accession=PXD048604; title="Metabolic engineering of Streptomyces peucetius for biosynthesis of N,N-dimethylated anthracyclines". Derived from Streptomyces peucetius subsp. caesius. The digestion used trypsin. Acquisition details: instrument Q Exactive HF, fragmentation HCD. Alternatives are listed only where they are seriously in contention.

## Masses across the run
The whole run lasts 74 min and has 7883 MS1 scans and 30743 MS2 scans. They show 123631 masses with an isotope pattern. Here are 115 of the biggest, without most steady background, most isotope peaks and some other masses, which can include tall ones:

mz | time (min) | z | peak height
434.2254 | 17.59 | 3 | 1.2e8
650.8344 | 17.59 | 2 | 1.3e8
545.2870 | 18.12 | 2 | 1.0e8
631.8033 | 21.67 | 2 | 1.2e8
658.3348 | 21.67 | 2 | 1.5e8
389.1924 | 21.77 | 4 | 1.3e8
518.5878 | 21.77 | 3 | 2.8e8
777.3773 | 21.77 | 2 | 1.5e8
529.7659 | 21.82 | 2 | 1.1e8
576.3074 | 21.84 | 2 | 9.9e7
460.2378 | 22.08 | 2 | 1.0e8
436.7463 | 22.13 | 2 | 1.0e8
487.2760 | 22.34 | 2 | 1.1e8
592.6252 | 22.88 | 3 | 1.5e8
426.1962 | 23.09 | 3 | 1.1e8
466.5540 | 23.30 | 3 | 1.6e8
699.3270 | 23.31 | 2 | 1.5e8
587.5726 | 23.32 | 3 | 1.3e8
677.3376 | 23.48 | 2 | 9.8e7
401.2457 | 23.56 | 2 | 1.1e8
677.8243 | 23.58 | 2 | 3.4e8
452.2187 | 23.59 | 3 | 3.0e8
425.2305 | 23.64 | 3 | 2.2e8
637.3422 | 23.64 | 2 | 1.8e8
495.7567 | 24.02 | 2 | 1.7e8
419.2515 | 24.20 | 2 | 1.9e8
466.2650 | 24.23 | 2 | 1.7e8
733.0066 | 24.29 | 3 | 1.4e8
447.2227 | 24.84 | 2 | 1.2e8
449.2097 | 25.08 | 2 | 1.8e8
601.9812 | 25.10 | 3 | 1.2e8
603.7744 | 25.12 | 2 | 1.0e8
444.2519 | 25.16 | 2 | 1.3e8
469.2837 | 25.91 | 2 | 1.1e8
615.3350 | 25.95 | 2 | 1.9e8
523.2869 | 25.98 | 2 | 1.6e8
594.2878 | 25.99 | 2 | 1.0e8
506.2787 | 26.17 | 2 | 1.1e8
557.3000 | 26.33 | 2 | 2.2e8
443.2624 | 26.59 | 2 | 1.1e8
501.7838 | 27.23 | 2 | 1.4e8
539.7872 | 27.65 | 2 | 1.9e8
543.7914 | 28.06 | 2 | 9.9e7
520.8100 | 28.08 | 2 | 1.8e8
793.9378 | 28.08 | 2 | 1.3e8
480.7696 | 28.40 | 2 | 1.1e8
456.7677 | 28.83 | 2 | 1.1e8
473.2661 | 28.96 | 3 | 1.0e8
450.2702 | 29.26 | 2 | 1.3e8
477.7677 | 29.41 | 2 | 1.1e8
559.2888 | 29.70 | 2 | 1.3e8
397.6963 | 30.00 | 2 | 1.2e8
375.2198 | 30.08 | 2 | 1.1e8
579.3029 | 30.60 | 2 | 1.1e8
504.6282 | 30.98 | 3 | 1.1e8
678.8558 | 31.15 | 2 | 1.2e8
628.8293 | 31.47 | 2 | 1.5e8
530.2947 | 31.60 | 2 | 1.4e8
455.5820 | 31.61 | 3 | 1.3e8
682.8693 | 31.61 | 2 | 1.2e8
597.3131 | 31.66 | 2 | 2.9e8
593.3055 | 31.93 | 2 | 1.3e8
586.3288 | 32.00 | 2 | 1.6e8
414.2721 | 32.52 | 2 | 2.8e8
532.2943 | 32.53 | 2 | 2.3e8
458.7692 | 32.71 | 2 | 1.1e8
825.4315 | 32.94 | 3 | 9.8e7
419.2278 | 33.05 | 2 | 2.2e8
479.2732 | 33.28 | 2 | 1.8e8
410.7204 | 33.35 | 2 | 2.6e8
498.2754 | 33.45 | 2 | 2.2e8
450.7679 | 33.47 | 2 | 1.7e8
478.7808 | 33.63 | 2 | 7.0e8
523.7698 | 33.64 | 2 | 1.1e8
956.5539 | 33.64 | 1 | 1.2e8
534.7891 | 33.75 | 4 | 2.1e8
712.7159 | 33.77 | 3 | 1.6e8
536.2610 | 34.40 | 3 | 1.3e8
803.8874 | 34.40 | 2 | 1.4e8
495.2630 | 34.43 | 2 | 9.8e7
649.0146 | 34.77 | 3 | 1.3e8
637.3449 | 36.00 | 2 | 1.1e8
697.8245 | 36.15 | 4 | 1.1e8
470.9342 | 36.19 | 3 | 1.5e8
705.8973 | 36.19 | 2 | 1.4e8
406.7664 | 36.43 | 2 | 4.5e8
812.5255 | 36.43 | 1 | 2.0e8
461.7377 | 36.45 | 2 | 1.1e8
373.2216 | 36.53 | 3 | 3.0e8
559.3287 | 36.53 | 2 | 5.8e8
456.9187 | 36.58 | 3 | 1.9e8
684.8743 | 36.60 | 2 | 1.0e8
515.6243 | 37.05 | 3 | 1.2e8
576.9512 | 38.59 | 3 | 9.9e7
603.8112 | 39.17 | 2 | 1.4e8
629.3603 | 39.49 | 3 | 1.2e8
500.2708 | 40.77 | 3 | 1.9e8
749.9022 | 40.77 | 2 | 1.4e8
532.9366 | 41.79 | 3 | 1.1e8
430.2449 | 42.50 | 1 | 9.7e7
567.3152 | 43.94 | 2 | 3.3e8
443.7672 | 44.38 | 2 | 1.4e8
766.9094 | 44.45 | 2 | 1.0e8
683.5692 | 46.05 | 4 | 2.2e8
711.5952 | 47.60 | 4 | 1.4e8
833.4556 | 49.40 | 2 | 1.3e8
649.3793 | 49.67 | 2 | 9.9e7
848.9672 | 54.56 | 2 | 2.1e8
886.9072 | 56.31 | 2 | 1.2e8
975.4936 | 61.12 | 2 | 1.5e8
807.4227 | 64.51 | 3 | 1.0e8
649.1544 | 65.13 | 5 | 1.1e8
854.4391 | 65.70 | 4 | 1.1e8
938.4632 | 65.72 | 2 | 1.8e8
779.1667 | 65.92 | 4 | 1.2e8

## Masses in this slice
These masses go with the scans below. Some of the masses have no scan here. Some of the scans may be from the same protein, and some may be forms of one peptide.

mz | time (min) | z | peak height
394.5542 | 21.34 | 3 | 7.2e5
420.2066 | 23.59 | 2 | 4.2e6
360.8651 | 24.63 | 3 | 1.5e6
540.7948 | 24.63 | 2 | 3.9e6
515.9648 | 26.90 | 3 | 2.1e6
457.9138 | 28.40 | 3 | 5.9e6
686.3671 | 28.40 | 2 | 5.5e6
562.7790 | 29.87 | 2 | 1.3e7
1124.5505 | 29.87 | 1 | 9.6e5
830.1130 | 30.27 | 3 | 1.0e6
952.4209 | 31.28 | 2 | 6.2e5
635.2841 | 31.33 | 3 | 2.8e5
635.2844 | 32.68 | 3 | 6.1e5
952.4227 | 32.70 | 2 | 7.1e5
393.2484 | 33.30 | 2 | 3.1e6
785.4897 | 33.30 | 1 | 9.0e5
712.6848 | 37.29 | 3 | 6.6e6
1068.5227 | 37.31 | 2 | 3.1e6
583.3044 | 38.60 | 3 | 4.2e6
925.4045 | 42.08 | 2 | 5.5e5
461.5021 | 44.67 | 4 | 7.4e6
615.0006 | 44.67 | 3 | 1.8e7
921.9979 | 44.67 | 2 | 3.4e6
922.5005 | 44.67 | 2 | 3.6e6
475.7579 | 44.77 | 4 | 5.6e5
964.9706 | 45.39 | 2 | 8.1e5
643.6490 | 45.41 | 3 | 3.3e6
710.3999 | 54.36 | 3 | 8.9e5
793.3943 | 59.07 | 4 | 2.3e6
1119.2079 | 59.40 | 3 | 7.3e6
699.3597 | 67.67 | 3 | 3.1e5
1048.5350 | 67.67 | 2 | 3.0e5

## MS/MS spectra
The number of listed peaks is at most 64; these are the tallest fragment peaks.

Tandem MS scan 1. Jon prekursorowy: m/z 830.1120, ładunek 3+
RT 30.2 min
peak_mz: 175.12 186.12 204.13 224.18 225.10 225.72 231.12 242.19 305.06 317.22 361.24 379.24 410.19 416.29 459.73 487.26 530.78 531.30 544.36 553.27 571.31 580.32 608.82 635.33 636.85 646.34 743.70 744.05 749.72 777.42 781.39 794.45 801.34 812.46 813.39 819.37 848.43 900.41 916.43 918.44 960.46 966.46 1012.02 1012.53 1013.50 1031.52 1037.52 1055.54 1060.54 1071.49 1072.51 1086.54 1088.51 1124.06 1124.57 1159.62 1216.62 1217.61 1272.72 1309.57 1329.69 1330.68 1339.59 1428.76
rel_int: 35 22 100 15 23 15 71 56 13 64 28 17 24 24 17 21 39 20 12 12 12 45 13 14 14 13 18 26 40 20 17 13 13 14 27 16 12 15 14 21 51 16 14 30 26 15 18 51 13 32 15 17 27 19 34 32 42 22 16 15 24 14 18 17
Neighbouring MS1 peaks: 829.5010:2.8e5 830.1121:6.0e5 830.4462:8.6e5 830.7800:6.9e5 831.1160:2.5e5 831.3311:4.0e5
Top candidate: unidentified

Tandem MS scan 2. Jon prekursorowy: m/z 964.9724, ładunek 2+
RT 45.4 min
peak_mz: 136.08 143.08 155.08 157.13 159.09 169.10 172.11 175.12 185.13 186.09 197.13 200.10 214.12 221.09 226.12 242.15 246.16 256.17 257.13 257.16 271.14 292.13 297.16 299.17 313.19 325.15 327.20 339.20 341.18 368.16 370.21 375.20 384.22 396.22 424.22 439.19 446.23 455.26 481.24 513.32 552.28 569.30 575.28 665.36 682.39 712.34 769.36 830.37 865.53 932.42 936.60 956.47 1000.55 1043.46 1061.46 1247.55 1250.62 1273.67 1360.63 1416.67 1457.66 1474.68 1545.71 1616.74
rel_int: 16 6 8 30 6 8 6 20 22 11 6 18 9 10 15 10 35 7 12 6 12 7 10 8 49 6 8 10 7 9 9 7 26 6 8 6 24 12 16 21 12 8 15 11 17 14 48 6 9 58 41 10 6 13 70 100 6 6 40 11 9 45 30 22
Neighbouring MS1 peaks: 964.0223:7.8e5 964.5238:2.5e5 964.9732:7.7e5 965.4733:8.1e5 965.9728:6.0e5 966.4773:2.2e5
Top candidate: ALQAANLWEYGHEAEAR (0.99)
Interpreted peaks:
m/z 136.08: Y immonium
m/z 143.08: int(AA)
m/z 157.13: a2
m/z 159.09: W immonium
m/z 172.11: int(QA-CO)
m/z 175.12: y1
m/z 185.13: b2
m/z 186.09: int(AN)
m/z 200.10: int(QA)
m/z 221.09: int(YG)
m/z 242.15: int(LQ)
m/z 246.16: y2
m/z 257.13: int(AAN)
m/z 271.14: int(QAA)
m/z 299.17: int(ANL)
m/z 313.19: b3
m/z 370.21: int(AANL)
m/z 375.20: y3
m/z 384.22: b4
m/z 446.23: y4
m/z 455.26: b5
m/z 552.28: b6-NH3
m/z 569.30: b6
m/z 575.28: y5
m/z 665.36: b7-NH3
m/z 682.39: b7
m/z 712.34: y6
m/z 769.36: y7
m/z 932.42: y8
m/z 1043.46: y9-H2O
m/z 1061.46: y9
m/z 1247.55: y10
m/z 1360.63: y11
m/z 1457.66: y12-NH3
m/z 1474.68: y12
m/z 1545.71: y13
m/z 1616.74: y14

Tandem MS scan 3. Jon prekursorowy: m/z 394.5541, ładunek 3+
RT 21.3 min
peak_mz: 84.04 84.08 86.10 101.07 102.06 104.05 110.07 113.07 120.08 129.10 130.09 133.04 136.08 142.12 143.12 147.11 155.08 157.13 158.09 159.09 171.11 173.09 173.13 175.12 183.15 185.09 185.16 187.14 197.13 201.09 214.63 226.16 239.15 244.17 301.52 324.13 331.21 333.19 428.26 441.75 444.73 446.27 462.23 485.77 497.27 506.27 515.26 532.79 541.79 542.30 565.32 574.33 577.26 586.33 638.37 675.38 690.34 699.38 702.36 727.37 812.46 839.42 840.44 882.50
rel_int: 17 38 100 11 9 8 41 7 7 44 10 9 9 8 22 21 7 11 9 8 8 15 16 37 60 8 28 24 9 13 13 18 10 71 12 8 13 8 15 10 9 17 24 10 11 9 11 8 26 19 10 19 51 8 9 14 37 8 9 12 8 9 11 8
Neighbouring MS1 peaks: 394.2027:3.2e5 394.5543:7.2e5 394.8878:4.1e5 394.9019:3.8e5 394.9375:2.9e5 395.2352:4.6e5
Top candidate: VAEMLTRHPK (0.98)
Interpreted peaks:
m/z 84.04: E-H2O immonium
m/z 84.08: K-NH3 immonium
m/z 86.10: L/I immonium
m/z 102.06: E immonium
m/z 104.05: M immonium
m/z 110.07: H immonium
m/z 129.10: y1-H2O
m/z 130.09: y1-NH3
m/z 143.12: a2
m/z 147.11: y1
m/z 171.11: b2
m/z 226.16: y2-H2O
m/z 244.17: y2
m/z 441.75: y7++
m/z 497.27: y8-H2O++
m/z 506.27: y8++
m/z 532.79: y9-H2O++
m/z 541.79: y9++
m/z 638.37: y5
m/z 882.50: y7

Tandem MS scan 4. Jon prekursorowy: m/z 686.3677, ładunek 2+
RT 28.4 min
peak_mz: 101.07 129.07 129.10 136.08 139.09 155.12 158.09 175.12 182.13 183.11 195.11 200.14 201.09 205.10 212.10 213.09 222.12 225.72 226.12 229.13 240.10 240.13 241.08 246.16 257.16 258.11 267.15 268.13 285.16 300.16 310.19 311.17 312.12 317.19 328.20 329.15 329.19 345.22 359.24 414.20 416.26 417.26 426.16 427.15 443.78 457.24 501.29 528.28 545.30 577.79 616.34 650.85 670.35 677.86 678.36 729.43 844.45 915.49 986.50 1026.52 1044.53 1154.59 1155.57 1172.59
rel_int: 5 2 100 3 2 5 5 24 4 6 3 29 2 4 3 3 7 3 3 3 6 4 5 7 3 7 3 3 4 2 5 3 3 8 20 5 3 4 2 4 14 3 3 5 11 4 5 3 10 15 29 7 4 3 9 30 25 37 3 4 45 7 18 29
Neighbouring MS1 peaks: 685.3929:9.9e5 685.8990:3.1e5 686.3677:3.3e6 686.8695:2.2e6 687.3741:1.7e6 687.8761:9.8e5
Top candidate: AKQEADIAEAVAR (0.99)
Interpreted peaks:
m/z 101.07: Q immonium
m/z 158.09: y1-NH3
m/z 175.12: y1
m/z 182.13: b2-H2O
m/z 183.11: b2-NH3
m/z 200.14: b2
m/z 201.09: int(EA)
m/z 229.13: y2-NH3
m/z 240.10: int(QE-H2O)
m/z 246.16: y2
m/z 257.16: int(KQ)
m/z 258.11: int(QE)
m/z 300.16: y6-NH3++
m/z 310.19: b3-H2O
m/z 311.17: b3-NH3
m/z 328.20: b3
m/z 329.15: int(QEA)
m/z 345.22: y3
m/z 416.26: y4
m/z 457.24: b4
m/z 528.28: b5
m/z 545.30: y5
m/z 577.79: y11-H2O++
m/z 616.34: y6
m/z 650.85: y12++
m/z 677.86: parent-NH3++
m/z 729.43: y7
m/z 844.45: y8
m/z 915.49: y9
m/z 1026.52: y10-H2O
m/z 1044.53: y10
m/z 1154.59: y11-H2O
m/z 1155.57: y11-NH3
m/z 1172.59: y11

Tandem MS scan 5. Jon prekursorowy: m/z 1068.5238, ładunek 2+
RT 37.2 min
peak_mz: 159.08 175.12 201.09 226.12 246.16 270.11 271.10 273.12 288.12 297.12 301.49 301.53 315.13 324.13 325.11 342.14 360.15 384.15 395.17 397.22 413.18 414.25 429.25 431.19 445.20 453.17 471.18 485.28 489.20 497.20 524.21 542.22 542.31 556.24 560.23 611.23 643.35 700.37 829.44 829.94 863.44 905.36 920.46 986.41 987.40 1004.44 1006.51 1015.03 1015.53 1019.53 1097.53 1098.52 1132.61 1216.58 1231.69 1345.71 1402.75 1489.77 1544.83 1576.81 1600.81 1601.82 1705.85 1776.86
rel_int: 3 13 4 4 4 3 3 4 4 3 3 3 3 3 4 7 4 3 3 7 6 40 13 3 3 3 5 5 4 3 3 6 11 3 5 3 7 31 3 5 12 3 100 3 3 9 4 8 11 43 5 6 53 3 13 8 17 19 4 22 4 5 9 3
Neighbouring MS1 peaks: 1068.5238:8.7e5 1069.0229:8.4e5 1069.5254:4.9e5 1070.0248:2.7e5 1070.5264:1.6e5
Top candidate: ASGGSAESSGNVLVGYGTGAPAAR (0.99)
Interpreted peaks:
m/z 159.08: b2
m/z 175.12: y1
m/z 201.09: int(AE)
m/z 226.12: int(GAP)
m/z 246.16: y2
m/z 270.11: int(SAE-H2O)
m/z 273.12: b4
m/z 288.12: int(SAE)
m/z 342.14: b5-H2O
m/z 360.15: b5
m/z 397.22: y4-NH3
m/z 413.18: b6-H2O
m/z 414.25: y4
m/z 431.19: b6
m/z 485.28: y5
m/z 542.22: b7-H2O
m/z 542.31: y6
m/z 560.23: b7
m/z 643.35: y7
m/z 700.37: y8
m/z 863.44: y9
m/z 905.36: b11
m/z 920.46: y10
m/z 986.41: b12-H2O
m/z 987.40: b12-NH3
m/z 1004.44: b12
m/z 1019.53: y11
m/z 1132.61: y12
m/z 1216.58: b14
m/z 1231.69: y13
m/z 1345.71: y14
m/z 1402.75: y15
m/z 1489.77: y16
m/z 1576.81: y17
m/z 1705.85: y18

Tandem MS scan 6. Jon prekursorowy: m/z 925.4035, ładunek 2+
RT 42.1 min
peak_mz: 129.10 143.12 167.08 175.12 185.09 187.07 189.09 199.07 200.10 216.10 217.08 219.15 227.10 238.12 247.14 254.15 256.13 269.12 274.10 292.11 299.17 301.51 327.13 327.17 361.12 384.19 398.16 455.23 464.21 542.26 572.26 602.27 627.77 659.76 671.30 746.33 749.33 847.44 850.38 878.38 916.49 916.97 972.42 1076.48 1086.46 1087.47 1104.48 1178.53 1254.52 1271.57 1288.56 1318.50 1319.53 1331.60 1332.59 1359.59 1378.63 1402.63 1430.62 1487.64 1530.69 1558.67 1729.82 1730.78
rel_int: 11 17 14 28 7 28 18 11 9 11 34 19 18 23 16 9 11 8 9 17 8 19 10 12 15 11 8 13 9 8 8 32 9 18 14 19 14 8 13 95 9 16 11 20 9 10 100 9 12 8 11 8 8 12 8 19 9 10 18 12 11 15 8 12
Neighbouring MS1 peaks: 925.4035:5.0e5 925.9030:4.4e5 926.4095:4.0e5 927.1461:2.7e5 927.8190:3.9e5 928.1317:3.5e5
Top candidate: RGSWDFEPEPSAAGASEG (0.99)
Interpreted peaks:
m/z 167.08: int(PS-H2O)
m/z 185.09: int(PS)
m/z 187.07: y2-H2O
m/z 189.09: int(SE-CO)
m/z 199.07: int(SE-H2O)
m/z 200.10: int(AAG)
m/z 216.10: int(GAS)
m/z 217.08: int(SE)
m/z 227.10: int(EP)
m/z 238.12: int(PSA-H2O)
m/z 256.13: int(PSA)
m/z 274.10: y3-H2O
m/z 292.11: y3
m/z 327.17: int(PSAA)
m/z 455.23: int(PSAAGA)
m/z 602.27: b5
m/z 671.30: b12-H2O++
m/z 746.33: y9
m/z 749.33: b6
m/z 850.38: a7
m/z 878.38: b7
m/z 972.42: y11
m/z 1076.48: a9
m/z 1086.46: b9-H2O
m/z 1087.47: b9-NH3
m/z 1104.48: b9
m/z 1288.56: b11
m/z 1331.60: a12
m/z 1359.59: b12
m/z 1402.63: a13
m/z 1430.62: b13
m/z 1487.64: b14
m/z 1530.69: a15
m/z 1558.67: b15

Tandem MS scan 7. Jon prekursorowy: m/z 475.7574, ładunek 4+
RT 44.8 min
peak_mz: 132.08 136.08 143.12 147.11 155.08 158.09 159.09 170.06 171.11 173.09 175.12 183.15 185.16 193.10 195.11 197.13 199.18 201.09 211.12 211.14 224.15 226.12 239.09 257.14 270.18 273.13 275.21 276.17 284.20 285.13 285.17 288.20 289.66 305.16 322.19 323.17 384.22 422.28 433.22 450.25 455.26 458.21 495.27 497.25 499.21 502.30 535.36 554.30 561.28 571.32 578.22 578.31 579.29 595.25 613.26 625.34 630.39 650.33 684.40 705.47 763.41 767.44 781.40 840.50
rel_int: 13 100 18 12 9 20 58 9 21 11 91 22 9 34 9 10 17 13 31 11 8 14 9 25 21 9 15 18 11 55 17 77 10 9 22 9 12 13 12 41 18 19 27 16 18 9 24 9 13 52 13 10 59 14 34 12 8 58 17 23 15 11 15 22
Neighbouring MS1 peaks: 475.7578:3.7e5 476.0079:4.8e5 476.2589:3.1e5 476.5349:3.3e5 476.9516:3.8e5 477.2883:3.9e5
Top candidate: (cam)-ARPDKAAAVAELAEQFR (0.70); something unlisted (0.30)
Interpreted peaks:
m/z 158.09: y1-NH3
m/z 175.12: y1
m/z 285.17: b2
m/z 305.16: y2-NH3
m/z 322.19: y2
m/z 433.22: y3-NH3
m/z 450.25: y3
m/z 497.25: b4
m/z 554.30: int(PDKAAA)
m/z 561.28: y4-H2O
m/z 579.29: y4
m/z 625.34: b5
m/z 650.33: y5
m/z 763.41: y6
m/z 781.40: b15-NH3++

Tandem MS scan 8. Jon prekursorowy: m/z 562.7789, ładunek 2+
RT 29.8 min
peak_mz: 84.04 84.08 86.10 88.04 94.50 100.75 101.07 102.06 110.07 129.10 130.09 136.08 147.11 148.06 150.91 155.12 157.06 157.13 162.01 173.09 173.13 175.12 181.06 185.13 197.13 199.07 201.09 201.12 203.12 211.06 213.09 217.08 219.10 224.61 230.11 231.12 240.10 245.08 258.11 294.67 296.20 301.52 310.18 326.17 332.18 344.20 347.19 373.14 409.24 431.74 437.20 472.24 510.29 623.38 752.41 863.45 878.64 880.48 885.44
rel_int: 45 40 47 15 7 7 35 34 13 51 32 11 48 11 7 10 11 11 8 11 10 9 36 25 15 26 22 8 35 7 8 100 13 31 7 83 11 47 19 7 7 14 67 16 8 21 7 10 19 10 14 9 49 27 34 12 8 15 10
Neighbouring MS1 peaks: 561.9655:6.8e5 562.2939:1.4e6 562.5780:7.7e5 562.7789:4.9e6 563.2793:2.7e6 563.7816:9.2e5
Top candidate: DEQEITVYK (0.99)
Interpreted peaks:
m/z 84.04: E-H2O immonium
m/z 84.08: K-NH3 immonium
m/z 86.10: L/I immonium
m/z 88.04: a1
m/z 101.07: Q immonium
m/z 102.06: E immonium
m/z 129.10: y1-H2O
m/z 130.09: y1-NH3
m/z 136.08: Y immonium
m/z 147.11: y1
m/z 173.13: int(TV-CO)
m/z 201.12: int(TV)
m/z 217.08: a2
m/z 230.11: int(EQ-CO)
m/z 240.10: int(EQ-H2O)
m/z 245.08: b2
m/z 258.11: int(EQ)
m/z 310.18: y2
m/z 373.14: b3
m/z 409.24: y3
m/z 431.74: y7-H2O++
m/z 510.29: y4
m/z 623.38: y5
m/z 863.45: y7-NH3
m/z 880.48: y7

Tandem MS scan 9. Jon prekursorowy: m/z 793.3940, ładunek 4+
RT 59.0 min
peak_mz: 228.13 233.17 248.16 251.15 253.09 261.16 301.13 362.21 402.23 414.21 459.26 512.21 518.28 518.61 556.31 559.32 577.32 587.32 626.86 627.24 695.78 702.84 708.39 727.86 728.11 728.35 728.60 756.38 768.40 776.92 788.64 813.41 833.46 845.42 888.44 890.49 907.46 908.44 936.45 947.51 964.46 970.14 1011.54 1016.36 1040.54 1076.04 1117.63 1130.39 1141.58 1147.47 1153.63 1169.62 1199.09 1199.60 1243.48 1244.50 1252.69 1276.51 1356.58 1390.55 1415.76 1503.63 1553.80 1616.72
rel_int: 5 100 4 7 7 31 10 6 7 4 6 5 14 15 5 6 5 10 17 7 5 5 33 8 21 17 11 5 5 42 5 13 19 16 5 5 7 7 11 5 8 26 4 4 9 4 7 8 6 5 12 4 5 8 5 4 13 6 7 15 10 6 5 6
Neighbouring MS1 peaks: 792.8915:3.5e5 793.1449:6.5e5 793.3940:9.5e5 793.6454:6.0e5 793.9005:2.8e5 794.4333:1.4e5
Top candidate: no peptide assigned

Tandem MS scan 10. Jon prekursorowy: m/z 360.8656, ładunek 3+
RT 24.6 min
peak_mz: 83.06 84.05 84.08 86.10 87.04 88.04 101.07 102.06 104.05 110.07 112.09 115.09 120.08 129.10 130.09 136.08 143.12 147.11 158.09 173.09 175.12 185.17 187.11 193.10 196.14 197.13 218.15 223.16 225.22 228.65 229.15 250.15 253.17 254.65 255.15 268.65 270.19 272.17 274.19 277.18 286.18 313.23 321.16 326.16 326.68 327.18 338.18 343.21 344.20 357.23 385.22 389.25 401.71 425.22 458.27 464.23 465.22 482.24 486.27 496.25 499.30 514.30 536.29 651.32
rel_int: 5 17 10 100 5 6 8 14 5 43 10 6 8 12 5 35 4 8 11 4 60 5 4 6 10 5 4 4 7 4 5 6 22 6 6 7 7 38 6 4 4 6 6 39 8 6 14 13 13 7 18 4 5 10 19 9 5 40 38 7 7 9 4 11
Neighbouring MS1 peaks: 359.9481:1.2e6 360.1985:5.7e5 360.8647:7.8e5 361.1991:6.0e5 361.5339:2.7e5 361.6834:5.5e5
Top candidate: LRSELGSYR (0.99)
Interpreted peaks:
m/z 84.05: E-H2O immonium
m/z 86.10: L/I immonium
m/z 102.06: E immonium
m/z 112.09: R-NH3 immonium
m/z 136.08: Y immonium
m/z 158.09: y1-NH3
m/z 175.12: y1
m/z 253.17: b2-NH3
m/z 270.19: b2
m/z 321.16: y2-NH3
m/z 338.18: y2
m/z 357.23: b3
m/z 425.22: y3
m/z 458.27: a4
m/z 464.23: y4-H2O
m/z 482.24: y4
m/z 486.27: b4

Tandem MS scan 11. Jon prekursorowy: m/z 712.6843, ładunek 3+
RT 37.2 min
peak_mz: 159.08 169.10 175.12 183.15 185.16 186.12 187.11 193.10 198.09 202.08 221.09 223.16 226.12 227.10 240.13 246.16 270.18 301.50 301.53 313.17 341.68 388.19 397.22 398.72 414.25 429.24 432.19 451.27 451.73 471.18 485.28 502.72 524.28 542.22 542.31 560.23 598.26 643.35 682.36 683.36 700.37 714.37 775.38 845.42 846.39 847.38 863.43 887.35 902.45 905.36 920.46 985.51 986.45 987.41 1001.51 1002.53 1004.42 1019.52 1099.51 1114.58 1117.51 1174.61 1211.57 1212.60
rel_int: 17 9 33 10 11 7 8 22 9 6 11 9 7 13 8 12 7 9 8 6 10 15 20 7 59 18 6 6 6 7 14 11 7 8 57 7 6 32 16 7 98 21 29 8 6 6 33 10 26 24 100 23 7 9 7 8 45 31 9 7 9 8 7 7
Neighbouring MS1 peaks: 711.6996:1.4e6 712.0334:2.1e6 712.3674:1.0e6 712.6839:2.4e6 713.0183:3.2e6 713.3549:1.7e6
Same neutral mass as scan 5, at another charge and at about the same time. Shared peaks include scan 5's y4, y5, y6, y7, y8, y9, y10 and y11.
Top candidate: ASGGSAESSGNVLVGYGTGAPAAR (0.99)
Interpreted peaks:
m/z 159.08: b2
m/z 169.10: int(AP)
m/z 175.12: y1
m/z 193.10: int(GY-CO)
m/z 198.09: b3-H2O
m/z 202.08: int(SGG)
m/z 221.09: int(GY)
m/z 226.12: int(GAP)
m/z 240.13: int(APA)
m/z 246.16: y2
m/z 270.18: int(LVG)
m/z 313.17: y7-H2O++
m/z 341.68: y8-H2O++
m/z 397.22: y4-NH3
m/z 414.25: y4
m/z 451.73: y10-H2O++
m/z 485.28: y5
m/z 542.22: b7-H2O
m/z 542.31: y6
m/z 560.23: b7
m/z 643.35: y7
m/z 682.36: y8-H2O
m/z 683.36: y8-NH3
m/z 700.37: y8
m/z 845.42: y9-H2O
m/z 863.43: y9
m/z 887.35: b11-H2O
m/z 902.45: y10-H2O
m/z 905.36: b11
m/z 920.46: y10
m/z 987.41: b12-NH3
m/z 1001.51: y11-H2O
m/z 1004.42: b12
m/z 1019.52: y11
m/z 1117.51: b13

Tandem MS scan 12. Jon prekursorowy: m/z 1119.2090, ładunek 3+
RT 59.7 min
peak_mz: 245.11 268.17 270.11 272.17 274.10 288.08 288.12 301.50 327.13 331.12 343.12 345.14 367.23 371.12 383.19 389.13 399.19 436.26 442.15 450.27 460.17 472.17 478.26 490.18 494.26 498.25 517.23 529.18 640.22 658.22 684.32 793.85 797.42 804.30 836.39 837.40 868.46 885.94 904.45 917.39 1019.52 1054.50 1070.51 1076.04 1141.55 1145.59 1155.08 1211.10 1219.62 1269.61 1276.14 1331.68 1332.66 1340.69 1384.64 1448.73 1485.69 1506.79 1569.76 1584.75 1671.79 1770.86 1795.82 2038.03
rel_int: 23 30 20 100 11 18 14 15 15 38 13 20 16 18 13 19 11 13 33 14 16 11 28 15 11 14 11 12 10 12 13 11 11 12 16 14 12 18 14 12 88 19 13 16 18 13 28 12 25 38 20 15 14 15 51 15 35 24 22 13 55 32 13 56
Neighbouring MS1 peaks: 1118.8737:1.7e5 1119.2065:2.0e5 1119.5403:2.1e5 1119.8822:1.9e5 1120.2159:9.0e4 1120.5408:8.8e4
Top candidate: not identified

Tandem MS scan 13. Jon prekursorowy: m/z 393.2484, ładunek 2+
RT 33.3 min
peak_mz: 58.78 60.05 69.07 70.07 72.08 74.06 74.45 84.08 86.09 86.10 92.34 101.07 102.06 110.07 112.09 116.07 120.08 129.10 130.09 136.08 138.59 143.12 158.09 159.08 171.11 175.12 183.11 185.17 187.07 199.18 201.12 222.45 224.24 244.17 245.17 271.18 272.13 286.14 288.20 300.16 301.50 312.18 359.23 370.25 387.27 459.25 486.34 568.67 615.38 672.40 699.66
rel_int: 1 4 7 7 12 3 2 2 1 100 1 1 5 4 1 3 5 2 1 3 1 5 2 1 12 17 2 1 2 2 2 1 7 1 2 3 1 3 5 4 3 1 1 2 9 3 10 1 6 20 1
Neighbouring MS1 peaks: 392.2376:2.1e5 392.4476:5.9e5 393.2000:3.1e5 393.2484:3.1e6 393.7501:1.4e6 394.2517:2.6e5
Top candidate: IGEVVLR (0.99)
Interpreted peaks:
m/z 72.08: V immonium
m/z 86.10: L/I immonium
m/z 102.06: E immonium
m/z 112.09: R-NH3 immonium
m/z 143.12: a2
m/z 158.09: y1-NH3
m/z 159.08: int(GE-CO)
m/z 171.11: b2
m/z 175.12: y1
m/z 187.07: int(GE)
m/z 271.18: y2-NH3
m/z 286.14: int(GEV)
m/z 288.20: y2
m/z 300.16: b3
m/z 370.25: y3-NH3
m/z 387.27: y3
m/z 486.34: y4
m/z 615.38: y5
m/z 672.40: y6

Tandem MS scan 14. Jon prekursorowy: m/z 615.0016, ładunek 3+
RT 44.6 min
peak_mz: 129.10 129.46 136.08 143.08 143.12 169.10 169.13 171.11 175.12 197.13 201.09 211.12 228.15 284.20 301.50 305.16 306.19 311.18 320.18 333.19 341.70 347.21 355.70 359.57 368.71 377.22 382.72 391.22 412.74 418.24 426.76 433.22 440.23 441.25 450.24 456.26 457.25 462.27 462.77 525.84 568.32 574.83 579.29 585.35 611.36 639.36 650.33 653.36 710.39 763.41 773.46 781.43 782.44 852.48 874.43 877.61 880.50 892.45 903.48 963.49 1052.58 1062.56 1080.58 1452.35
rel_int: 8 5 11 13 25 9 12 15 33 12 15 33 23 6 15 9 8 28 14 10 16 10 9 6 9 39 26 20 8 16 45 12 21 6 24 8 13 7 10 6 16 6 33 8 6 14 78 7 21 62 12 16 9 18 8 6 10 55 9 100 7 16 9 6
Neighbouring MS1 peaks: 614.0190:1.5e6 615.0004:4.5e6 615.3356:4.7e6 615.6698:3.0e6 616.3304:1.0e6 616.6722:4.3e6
Top candidate: ARPDKAAAVAELAEQFR (0.99)
Interpreted peaks:
m/z 143.08: int(AA)
m/z 143.12: int(AV-CO)
m/z 171.11: int(AV)
m/z 175.12: y1
m/z 201.09: int(AE)
m/z 211.12: b2-NH3
m/z 228.15: b2
m/z 305.16: y2-NH3
m/z 311.18: b6-H2O++
m/z 320.18: b6++
m/z 355.70: b7++
m/z 391.22: b8++
m/z 433.22: y3-NH3
m/z 440.23: b4
m/z 450.24: y3
m/z 568.32: b5
m/z 579.29: y4
m/z 639.36: b6
m/z 650.33: y5
m/z 710.39: b7
m/z 763.41: y6
m/z 781.43: b8
m/z 874.43: y7-H2O
m/z 880.50: b9
m/z 892.45: y7
m/z 963.49: y8
m/z 1052.58: a11
m/z 1062.56: y9
m/z 1080.58: b11

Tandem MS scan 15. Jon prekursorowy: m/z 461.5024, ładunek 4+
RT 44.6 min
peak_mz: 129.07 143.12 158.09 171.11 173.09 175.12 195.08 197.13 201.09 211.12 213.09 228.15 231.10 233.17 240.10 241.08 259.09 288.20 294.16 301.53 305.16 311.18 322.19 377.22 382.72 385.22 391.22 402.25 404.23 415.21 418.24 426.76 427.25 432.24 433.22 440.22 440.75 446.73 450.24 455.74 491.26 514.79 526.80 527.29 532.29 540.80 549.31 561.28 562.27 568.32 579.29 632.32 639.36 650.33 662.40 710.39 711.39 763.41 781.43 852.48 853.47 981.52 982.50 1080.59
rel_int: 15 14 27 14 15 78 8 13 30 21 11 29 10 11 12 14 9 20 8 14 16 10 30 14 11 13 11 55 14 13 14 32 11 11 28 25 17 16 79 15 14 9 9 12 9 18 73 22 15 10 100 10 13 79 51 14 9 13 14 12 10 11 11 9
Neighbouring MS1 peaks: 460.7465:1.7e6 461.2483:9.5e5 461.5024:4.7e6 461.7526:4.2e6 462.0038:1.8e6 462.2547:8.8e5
The same neutral mass as scan 14, in a different charge state and at about the same time. The peaks in common include scan 14's b8, b8++, b11, y1, y3, y4, y5 and y6.
Top candidate: ARPDKAAAVAELAEQFR (0.99)
Interpreted peaks:
m/z 143.12: int(AV-CO)
m/z 158.09: y1-NH3
m/z 171.11: int(AV)
m/z 173.09: int(AE-CO)
m/z 175.12: y1
m/z 201.09: int(AE)
m/z 211.12: b2-NH3
m/z 213.09: int(PD)
m/z 228.15: b2
m/z 305.16: y2-NH3
m/z 311.18: b6-H2O++
m/z 322.19: y2
m/z 391.22: b8++
m/z 432.24: b9-NH3++
m/z 433.22: y3-NH3
m/z 440.22: b4
m/z 440.75: b9++
m/z 446.73: y7++
m/z 450.24: y3
m/z 540.80: b11++
m/z 561.28: y4-H2O
m/z 568.32: b5
m/z 579.29: y4
m/z 632.32: y5-H2O
m/z 639.36: b6
m/z 650.33: y5
m/z 710.39: b7
m/z 763.41: y6
m/z 781.43: b8
m/z 1080.59: b11

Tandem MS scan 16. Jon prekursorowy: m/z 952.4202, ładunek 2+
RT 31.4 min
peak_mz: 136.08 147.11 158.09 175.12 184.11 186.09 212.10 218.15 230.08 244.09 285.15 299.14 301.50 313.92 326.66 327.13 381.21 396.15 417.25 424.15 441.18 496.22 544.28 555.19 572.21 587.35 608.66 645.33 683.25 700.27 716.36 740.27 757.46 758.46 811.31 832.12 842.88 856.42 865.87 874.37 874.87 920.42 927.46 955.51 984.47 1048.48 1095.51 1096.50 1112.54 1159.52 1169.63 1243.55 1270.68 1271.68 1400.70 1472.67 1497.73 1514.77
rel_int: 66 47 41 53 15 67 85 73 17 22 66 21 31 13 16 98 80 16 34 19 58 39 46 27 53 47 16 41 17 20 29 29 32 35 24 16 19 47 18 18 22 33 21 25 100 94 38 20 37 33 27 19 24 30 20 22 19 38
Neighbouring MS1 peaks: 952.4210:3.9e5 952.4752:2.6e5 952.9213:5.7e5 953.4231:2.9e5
Top candidate: GVPNDNMQGAGM(ox)ATYYAK (0.99)
Interpreted peaks:
m/z 136.08: Y immonium
m/z 147.11: y1
m/z 186.09: int(GAG)
m/z 218.15: y2
m/z 327.13: int(PND)
m/z 381.21: y3
m/z 441.18: int(PNDN)
m/z 544.28: y4
m/z 572.21: int(PNDNM)
m/z 645.33: y5
m/z 700.27: int(PNDNMQ)
m/z 716.36: y6
m/z 856.42: y8-CH4SO
m/z 874.37: y16++
m/z 874.87: y16++ iso1
m/z 920.42: y8
m/z 984.47: y10-CH4SO
m/z 1048.48: y10
m/z 1112.54: y11-CH4SO
m/z 1159.52: y11-NH3

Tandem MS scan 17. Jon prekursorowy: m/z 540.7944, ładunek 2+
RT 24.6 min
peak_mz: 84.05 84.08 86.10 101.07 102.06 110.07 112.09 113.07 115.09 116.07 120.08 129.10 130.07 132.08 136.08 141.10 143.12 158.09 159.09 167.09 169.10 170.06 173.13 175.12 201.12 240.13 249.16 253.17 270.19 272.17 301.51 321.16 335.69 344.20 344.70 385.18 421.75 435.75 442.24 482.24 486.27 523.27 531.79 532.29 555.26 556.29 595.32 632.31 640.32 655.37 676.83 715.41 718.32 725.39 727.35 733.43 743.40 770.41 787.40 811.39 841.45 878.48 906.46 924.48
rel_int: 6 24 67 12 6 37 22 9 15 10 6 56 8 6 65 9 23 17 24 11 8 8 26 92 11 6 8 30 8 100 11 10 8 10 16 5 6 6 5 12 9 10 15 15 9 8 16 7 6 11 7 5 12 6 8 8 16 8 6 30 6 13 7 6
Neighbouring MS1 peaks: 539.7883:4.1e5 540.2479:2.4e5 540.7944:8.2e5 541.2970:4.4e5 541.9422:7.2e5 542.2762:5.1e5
The same neutral mass as scan 10, in a different charge state and at about the same time. Shared peaks include scan 10's b2, b4, y1 and y4.
Top candidate: LRSELGSYR (0.99)
Interpreted peaks:
m/z 84.05: E-H2O immonium
m/z 86.10: L/I immonium
m/z 102.06: E immonium
m/z 112.09: R-NH3 immonium
m/z 136.08: Y immonium
m/z 158.09: y1-NH3
m/z 175.12: y1
m/z 253.17: b2-NH3
m/z 270.19: b2
m/z 321.16: y2-NH3
m/z 482.24: y4
m/z 486.27: b4
m/z 531.79: parent-H2O++
m/z 532.29: parent-H2O++ iso1
m/z 595.32: y5
m/z 715.41: a7
m/z 725.39: b7-H2O
m/z 743.40: b7
m/z 811.39: y7
m/z 878.48: a8
m/z 906.46: b8

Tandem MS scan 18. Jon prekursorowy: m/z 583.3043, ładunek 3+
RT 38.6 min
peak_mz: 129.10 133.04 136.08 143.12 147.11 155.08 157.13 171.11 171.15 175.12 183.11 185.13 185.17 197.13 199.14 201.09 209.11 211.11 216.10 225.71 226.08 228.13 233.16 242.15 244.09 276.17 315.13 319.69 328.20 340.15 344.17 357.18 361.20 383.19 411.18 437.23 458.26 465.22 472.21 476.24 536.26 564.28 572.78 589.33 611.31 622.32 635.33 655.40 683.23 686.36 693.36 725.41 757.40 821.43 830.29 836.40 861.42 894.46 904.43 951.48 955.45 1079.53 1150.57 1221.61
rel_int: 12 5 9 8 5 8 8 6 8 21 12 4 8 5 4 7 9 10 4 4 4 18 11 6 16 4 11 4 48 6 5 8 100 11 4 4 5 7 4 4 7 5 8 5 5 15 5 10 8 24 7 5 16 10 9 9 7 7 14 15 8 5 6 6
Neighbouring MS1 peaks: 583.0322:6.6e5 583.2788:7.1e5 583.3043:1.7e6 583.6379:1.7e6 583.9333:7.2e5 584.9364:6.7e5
Top candidate: INEAVAAQGHAPIDWR (0.99)
Interpreted peaks:
m/z 175.12: y1
m/z 211.11: b2-NH3
m/z 228.13: b2
m/z 242.15: int(AVA)
m/z 315.13: int(NEA)
m/z 340.15: b3-NH3
m/z 344.17: y2-NH3
m/z 357.18: b3
m/z 361.20: y2
m/z 411.18: b4-NH3
m/z 611.31: y11++
m/z 686.36: y5
m/z 757.40: y6
m/z 894.46: y7
m/z 951.48: y8
m/z 1079.53: y9
m/z 1150.57: y10
m/z 1221.61: y11

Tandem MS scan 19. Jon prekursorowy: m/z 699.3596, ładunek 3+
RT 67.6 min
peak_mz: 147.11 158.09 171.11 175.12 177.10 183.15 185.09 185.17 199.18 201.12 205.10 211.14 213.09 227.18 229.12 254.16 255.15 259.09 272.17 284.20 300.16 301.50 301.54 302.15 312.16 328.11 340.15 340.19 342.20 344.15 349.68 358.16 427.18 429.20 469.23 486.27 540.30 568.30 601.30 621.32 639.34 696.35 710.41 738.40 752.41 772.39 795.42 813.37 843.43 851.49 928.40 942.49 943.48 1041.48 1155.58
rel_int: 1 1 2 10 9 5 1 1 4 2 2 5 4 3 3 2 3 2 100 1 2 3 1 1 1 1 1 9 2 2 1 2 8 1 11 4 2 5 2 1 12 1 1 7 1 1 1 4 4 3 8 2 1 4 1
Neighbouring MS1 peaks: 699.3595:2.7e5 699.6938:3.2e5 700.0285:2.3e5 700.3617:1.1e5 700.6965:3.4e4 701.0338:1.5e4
Top candidate: GFPLEEVAVLLDDPDVDPR (0.99)
Interpreted peaks:
m/z 158.09: y1-NH3
m/z 171.11: int(VA)
m/z 175.12: y1
m/z 177.10: a2
m/z 183.15: int(PL-CO)
m/z 185.09: int(DP-CO)
m/z 199.18: int(LL-CO)
m/z 201.12: int(EV-CO)
m/z 205.10: b2
m/z 211.14: int(PL)
m/z 213.09: int(DP)
m/z 227.18: int(LL)
m/z 229.12: int(EV)
m/z 254.16: y2-H2O
m/z 255.15: y2-NH3
m/z 259.09: int(EE)
m/z 272.17: y2
m/z 284.20: int(AVL)
m/z 300.16: int(EVA)
m/z 302.15: b3
m/z 312.16: int(PDV)
m/z 328.11: int(DDP)
m/z 340.15: int(EEV-H2O)
m/z 340.19: int(PLE)
m/z 342.20: int(LLD)
m/z 344.15: int(LDD)
m/z 349.68: y6++
m/z 358.16: int(EEV)
m/z 427.18: int(DPDV)
m/z 429.20: int(EEVA)
m/z 469.23: int(PLEE)
m/z 486.27: y4
m/z 568.30: int(PLEEV)
m/z 601.30: y5
m/z 639.34: int(PLEEVA)
m/z 772.39: b7
m/z 813.37: y7
m/z 843.43: b8
m/z 928.40: y8
m/z 942.49: b9
m/z 1041.48: y9

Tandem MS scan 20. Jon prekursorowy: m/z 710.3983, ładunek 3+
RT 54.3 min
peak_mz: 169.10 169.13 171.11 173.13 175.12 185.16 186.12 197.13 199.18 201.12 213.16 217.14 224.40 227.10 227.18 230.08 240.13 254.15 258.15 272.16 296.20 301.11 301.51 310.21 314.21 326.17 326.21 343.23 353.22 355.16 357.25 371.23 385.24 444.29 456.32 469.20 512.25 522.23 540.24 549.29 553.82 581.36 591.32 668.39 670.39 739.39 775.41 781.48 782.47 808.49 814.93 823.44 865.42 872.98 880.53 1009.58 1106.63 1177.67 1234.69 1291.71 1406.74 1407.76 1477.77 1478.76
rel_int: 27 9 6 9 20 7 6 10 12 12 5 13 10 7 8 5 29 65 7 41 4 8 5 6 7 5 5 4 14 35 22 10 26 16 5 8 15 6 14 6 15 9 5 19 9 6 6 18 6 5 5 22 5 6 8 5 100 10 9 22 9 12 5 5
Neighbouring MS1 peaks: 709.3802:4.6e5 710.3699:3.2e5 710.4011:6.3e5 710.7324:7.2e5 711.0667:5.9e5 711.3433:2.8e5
Top candidate: ASLIVPAADGGAPEVLSHGLVR (0.99)
Interpreted peaks:
m/z 169.10: int(PA)
m/z 169.13: int(VP-CO)
m/z 171.11: int(GL)
m/z 173.13: int(SL-CO)
m/z 175.12: y1
m/z 185.16: int(IV-CO)
m/z 197.13: int(VP)
m/z 199.18: int(LI-CO)
m/z 201.12: int(SL)
m/z 213.16: int(IV)
m/z 227.10: int(PE)
m/z 227.18: int(LI)
m/z 230.08: int(DGG)
m/z 240.13: int(PAA)
m/z 254.15: b3-H2O
m/z 272.16: b3
m/z 296.20: int(SLI-H2O)
m/z 301.11: int(ADGG)
m/z 310.21: int(IVP)
m/z 314.21: int(SLI)
m/z 326.17: int(PEV)
m/z 355.16: int(PAAD)
m/z 357.25: a4
m/z 385.24: b4
m/z 444.29: y4
m/z 469.20: int(PAADGG)
m/z 553.82: y10++
m/z 581.36: b6
m/z 668.39: y6
m/z 739.39: y15++
m/z 781.48: y7
m/z 814.93: y17-NH3++
m/z 823.44: y17++
m/z 872.98: y18++
m/z 880.53: y8
m/z 1009.58: y9
m/z 1106.63: y10
m/z 1177.67: y11
m/z 1234.69: y12
m/z 1291.71: y13
m/z 1406.74: y14
m/z 1407.76: y14 iso1
m/z 1477.77: y15
m/z 1478.76: y15 iso1

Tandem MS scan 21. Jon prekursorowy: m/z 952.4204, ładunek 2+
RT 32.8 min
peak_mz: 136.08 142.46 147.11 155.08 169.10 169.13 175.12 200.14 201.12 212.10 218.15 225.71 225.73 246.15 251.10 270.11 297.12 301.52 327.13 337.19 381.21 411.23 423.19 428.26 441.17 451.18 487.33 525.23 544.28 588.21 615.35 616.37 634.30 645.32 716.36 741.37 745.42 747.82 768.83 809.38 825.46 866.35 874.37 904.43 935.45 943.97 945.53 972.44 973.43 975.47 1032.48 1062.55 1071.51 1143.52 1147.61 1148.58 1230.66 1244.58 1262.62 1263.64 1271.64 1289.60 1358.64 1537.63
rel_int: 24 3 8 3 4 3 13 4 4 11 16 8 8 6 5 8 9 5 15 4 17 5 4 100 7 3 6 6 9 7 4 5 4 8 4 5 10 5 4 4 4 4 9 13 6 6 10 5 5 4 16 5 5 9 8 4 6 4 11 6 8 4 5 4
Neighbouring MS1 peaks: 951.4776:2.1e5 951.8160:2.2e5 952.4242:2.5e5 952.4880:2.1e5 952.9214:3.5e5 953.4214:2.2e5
Same precursor as scan 16. A modification may sit on another residue here, which would move the fragments between the two sites. Recurring here: that scan's y1, y2, y3, y4, y5, y6 and y16++.
Top candidate: GVPNDNM(ox)QGAGMATYYAK (0.99)
Interpreted peaks:
m/z 136.08: Y immonium
m/z 147.11: y1
m/z 200.14: y2-H2O
m/z 201.12: y2-NH3
m/z 218.15: y2
m/z 327.13: int(PND)
m/z 381.21: y3
m/z 441.17: int(PNDN)
m/z 544.28: y4
m/z 588.21: int(PNDNM(ox))
m/z 645.32: y5
m/z 716.36: y6
m/z 768.83: y14++
m/z 874.37: y16++
m/z 904.43: y8
m/z 975.47: y9
m/z 1032.48: y10
m/z 1143.52: y11-NH3

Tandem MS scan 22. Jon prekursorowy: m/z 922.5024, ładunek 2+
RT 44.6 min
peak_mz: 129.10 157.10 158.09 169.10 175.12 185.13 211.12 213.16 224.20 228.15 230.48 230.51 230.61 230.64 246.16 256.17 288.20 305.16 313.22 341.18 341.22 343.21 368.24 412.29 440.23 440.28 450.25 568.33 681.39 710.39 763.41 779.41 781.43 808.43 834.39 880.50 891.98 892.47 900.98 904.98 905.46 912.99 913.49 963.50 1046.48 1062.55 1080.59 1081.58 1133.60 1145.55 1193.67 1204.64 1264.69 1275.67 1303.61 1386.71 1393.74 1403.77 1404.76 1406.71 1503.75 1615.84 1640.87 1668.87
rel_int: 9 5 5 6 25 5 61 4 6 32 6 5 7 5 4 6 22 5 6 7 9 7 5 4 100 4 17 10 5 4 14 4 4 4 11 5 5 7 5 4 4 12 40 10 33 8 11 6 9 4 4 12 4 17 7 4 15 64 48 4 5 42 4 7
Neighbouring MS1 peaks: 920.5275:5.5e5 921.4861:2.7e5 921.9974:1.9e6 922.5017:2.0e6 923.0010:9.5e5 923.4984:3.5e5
Top candidate: ARPDKAAAVAELAEQFR via the M+1 peak (0.99)
Interpreted peaks:
m/z 158.09: y1-NH3
m/z 175.12: y1
m/z 185.13: int(LA)
m/z 211.12: b2-NH3
m/z 228.15: b2
m/z 305.16: y2-NH3
m/z 440.23: b4
m/z 450.25: y3
m/z 568.33: b5
m/z 710.39: b7
m/z 763.41: y6
m/z 781.43: b8
m/z 808.43: y15++
m/z 880.50: b9
m/z 912.99: parent-H2O++
m/z 913.49: parent-NH3++
m/z 963.50: y8
m/z 1062.55: y9
m/z 1080.59: b11
m/z 1133.60: y10
m/z 1193.67: b12
m/z 1204.64: y11
m/z 1264.69: b13
m/z 1275.67: y12
m/z 1393.74: b14
m/z 1403.77: y13
m/z 1615.84: y15
m/z 1640.87: a16
m/z 1668.87: b16

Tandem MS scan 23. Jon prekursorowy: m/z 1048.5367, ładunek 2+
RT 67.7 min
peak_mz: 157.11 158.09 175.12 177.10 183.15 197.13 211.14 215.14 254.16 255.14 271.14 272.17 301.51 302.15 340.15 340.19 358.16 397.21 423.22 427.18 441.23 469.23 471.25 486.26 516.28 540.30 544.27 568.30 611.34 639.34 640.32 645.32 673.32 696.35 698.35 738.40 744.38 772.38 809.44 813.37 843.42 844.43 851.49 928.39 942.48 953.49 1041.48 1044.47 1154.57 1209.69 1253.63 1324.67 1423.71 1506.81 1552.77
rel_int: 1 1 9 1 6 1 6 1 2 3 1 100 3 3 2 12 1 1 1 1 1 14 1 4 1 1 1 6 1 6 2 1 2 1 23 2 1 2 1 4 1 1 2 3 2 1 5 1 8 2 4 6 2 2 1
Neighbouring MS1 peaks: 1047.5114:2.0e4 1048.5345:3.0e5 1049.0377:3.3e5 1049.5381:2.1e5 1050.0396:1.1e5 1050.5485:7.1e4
Same neutral mass as scan 19, in a different charge state and at about the same time. The peaks in common include scan 19's b8, b9, y1, y2, y4, y7, y8 and y9.
Top candidate: GFPLEEVAVLLDDPDVDPR (0.99)
Interpreted peaks:
m/z 157.11: y1-H2O
m/z 158.09: y1-NH3
m/z 175.12: y1
m/z 177.10: a2
m/z 183.15: int(PL-CO)
m/z 211.14: int(PL)
m/z 254.16: y2-H2O
m/z 255.14: y2-NH3
m/z 272.17: y2
m/z 302.15: b3
m/z 340.19: int(PLE)
m/z 427.18: int(DPDV)
m/z 469.23: int(PLEE)
m/z 471.25: int(LEEV)
m/z 486.26: y4
m/z 516.28: a5
m/z 544.27: b5
m/z 645.32: a6
m/z 673.32: b6
m/z 698.35: y6
m/z 772.38: b7
m/z 813.37: y7
m/z 843.42: b8
m/z 928.39: y8
m/z 942.48: b9
m/z 1041.48: y9
m/z 1154.57: y10
m/z 1253.63: y11
m/z 1324.67: y12
m/z 1552.77: y14

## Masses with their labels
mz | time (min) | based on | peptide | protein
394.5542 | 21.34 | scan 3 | VAEMLTRHPK | -
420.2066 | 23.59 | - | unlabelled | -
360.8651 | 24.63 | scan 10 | LRSELGSYR | SEC-C domain-containing protein (A0ABY6I8J0)
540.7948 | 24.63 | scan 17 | LRSELGSYR | SEC-C domain-containing protein (A0ABY6I8J0)
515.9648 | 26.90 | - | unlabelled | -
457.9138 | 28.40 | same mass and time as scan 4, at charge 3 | AKQEADIAEAVAR | -
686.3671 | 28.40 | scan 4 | AKQEADIAEAVAR | -
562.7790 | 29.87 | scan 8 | DEQEITVYK | -
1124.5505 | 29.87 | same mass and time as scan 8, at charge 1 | DEQEITVYK | -
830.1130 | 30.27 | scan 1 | unlabelled | -
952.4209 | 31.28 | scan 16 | GVPNDNMQGAGM(ox)ATYYAK | -
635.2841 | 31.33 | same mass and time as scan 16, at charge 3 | GVPNDNMQGAGM(ox)ATYYAK | -
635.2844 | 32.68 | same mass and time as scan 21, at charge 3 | GVPNDNM(ox)QGAGMATYYAK | -
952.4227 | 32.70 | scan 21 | GVPNDNM(ox)QGAGMATYYAK | -
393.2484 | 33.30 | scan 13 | IGEVVLR | -
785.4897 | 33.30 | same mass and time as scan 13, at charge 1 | IGEVVLR | -
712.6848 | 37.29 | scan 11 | ASGGSAESSGNVLVGYGTGAPAAR | -
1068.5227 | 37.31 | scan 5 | ASGGSAESSGNVLVGYGTGAPAAR | -
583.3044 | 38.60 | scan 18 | INEAVAAQGHAPIDWR | -
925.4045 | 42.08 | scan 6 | RGSWDFEPEPSAAGASEG | -
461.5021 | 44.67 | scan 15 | ARPDKAAAVAELAEQFR | -
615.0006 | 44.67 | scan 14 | ARPDKAAAVAELAEQFR | -
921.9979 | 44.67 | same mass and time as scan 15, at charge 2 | ARPDKAAAVAELAEQFR | -
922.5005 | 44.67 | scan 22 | ARPDKAAAVAELAEQFR via the M+1 peak | -
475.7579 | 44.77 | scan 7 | (cam)-ARPDKAAAVAELAEQFR (uncertain) | -
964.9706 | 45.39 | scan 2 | ALQAANLWEYGHEAEAR | SEC-C domain-containing protein (A0ABY6I8J0)
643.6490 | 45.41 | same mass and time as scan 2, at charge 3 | ALQAANLWEYGHEAEAR | SEC-C domain-containing protein (A0ABY6I8J0)
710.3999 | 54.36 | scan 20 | ASLIVPAADGGAPEVLSHGLVR | -
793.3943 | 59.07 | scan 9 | unlabelled | -
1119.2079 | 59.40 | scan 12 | unlabelled | -
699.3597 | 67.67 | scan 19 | GFPLEEVAVLLDDPDVDPR | -
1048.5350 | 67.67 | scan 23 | GFPLEEVAVLLDDPDVDPR | -

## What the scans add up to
- Scans 2, 10 and 17: 2 peptides of SEC-C domain-containing protein (OGH68_12980, A0ABY6I8J0). These scans cover residues 68-84 and 205-213 of its 336 residues.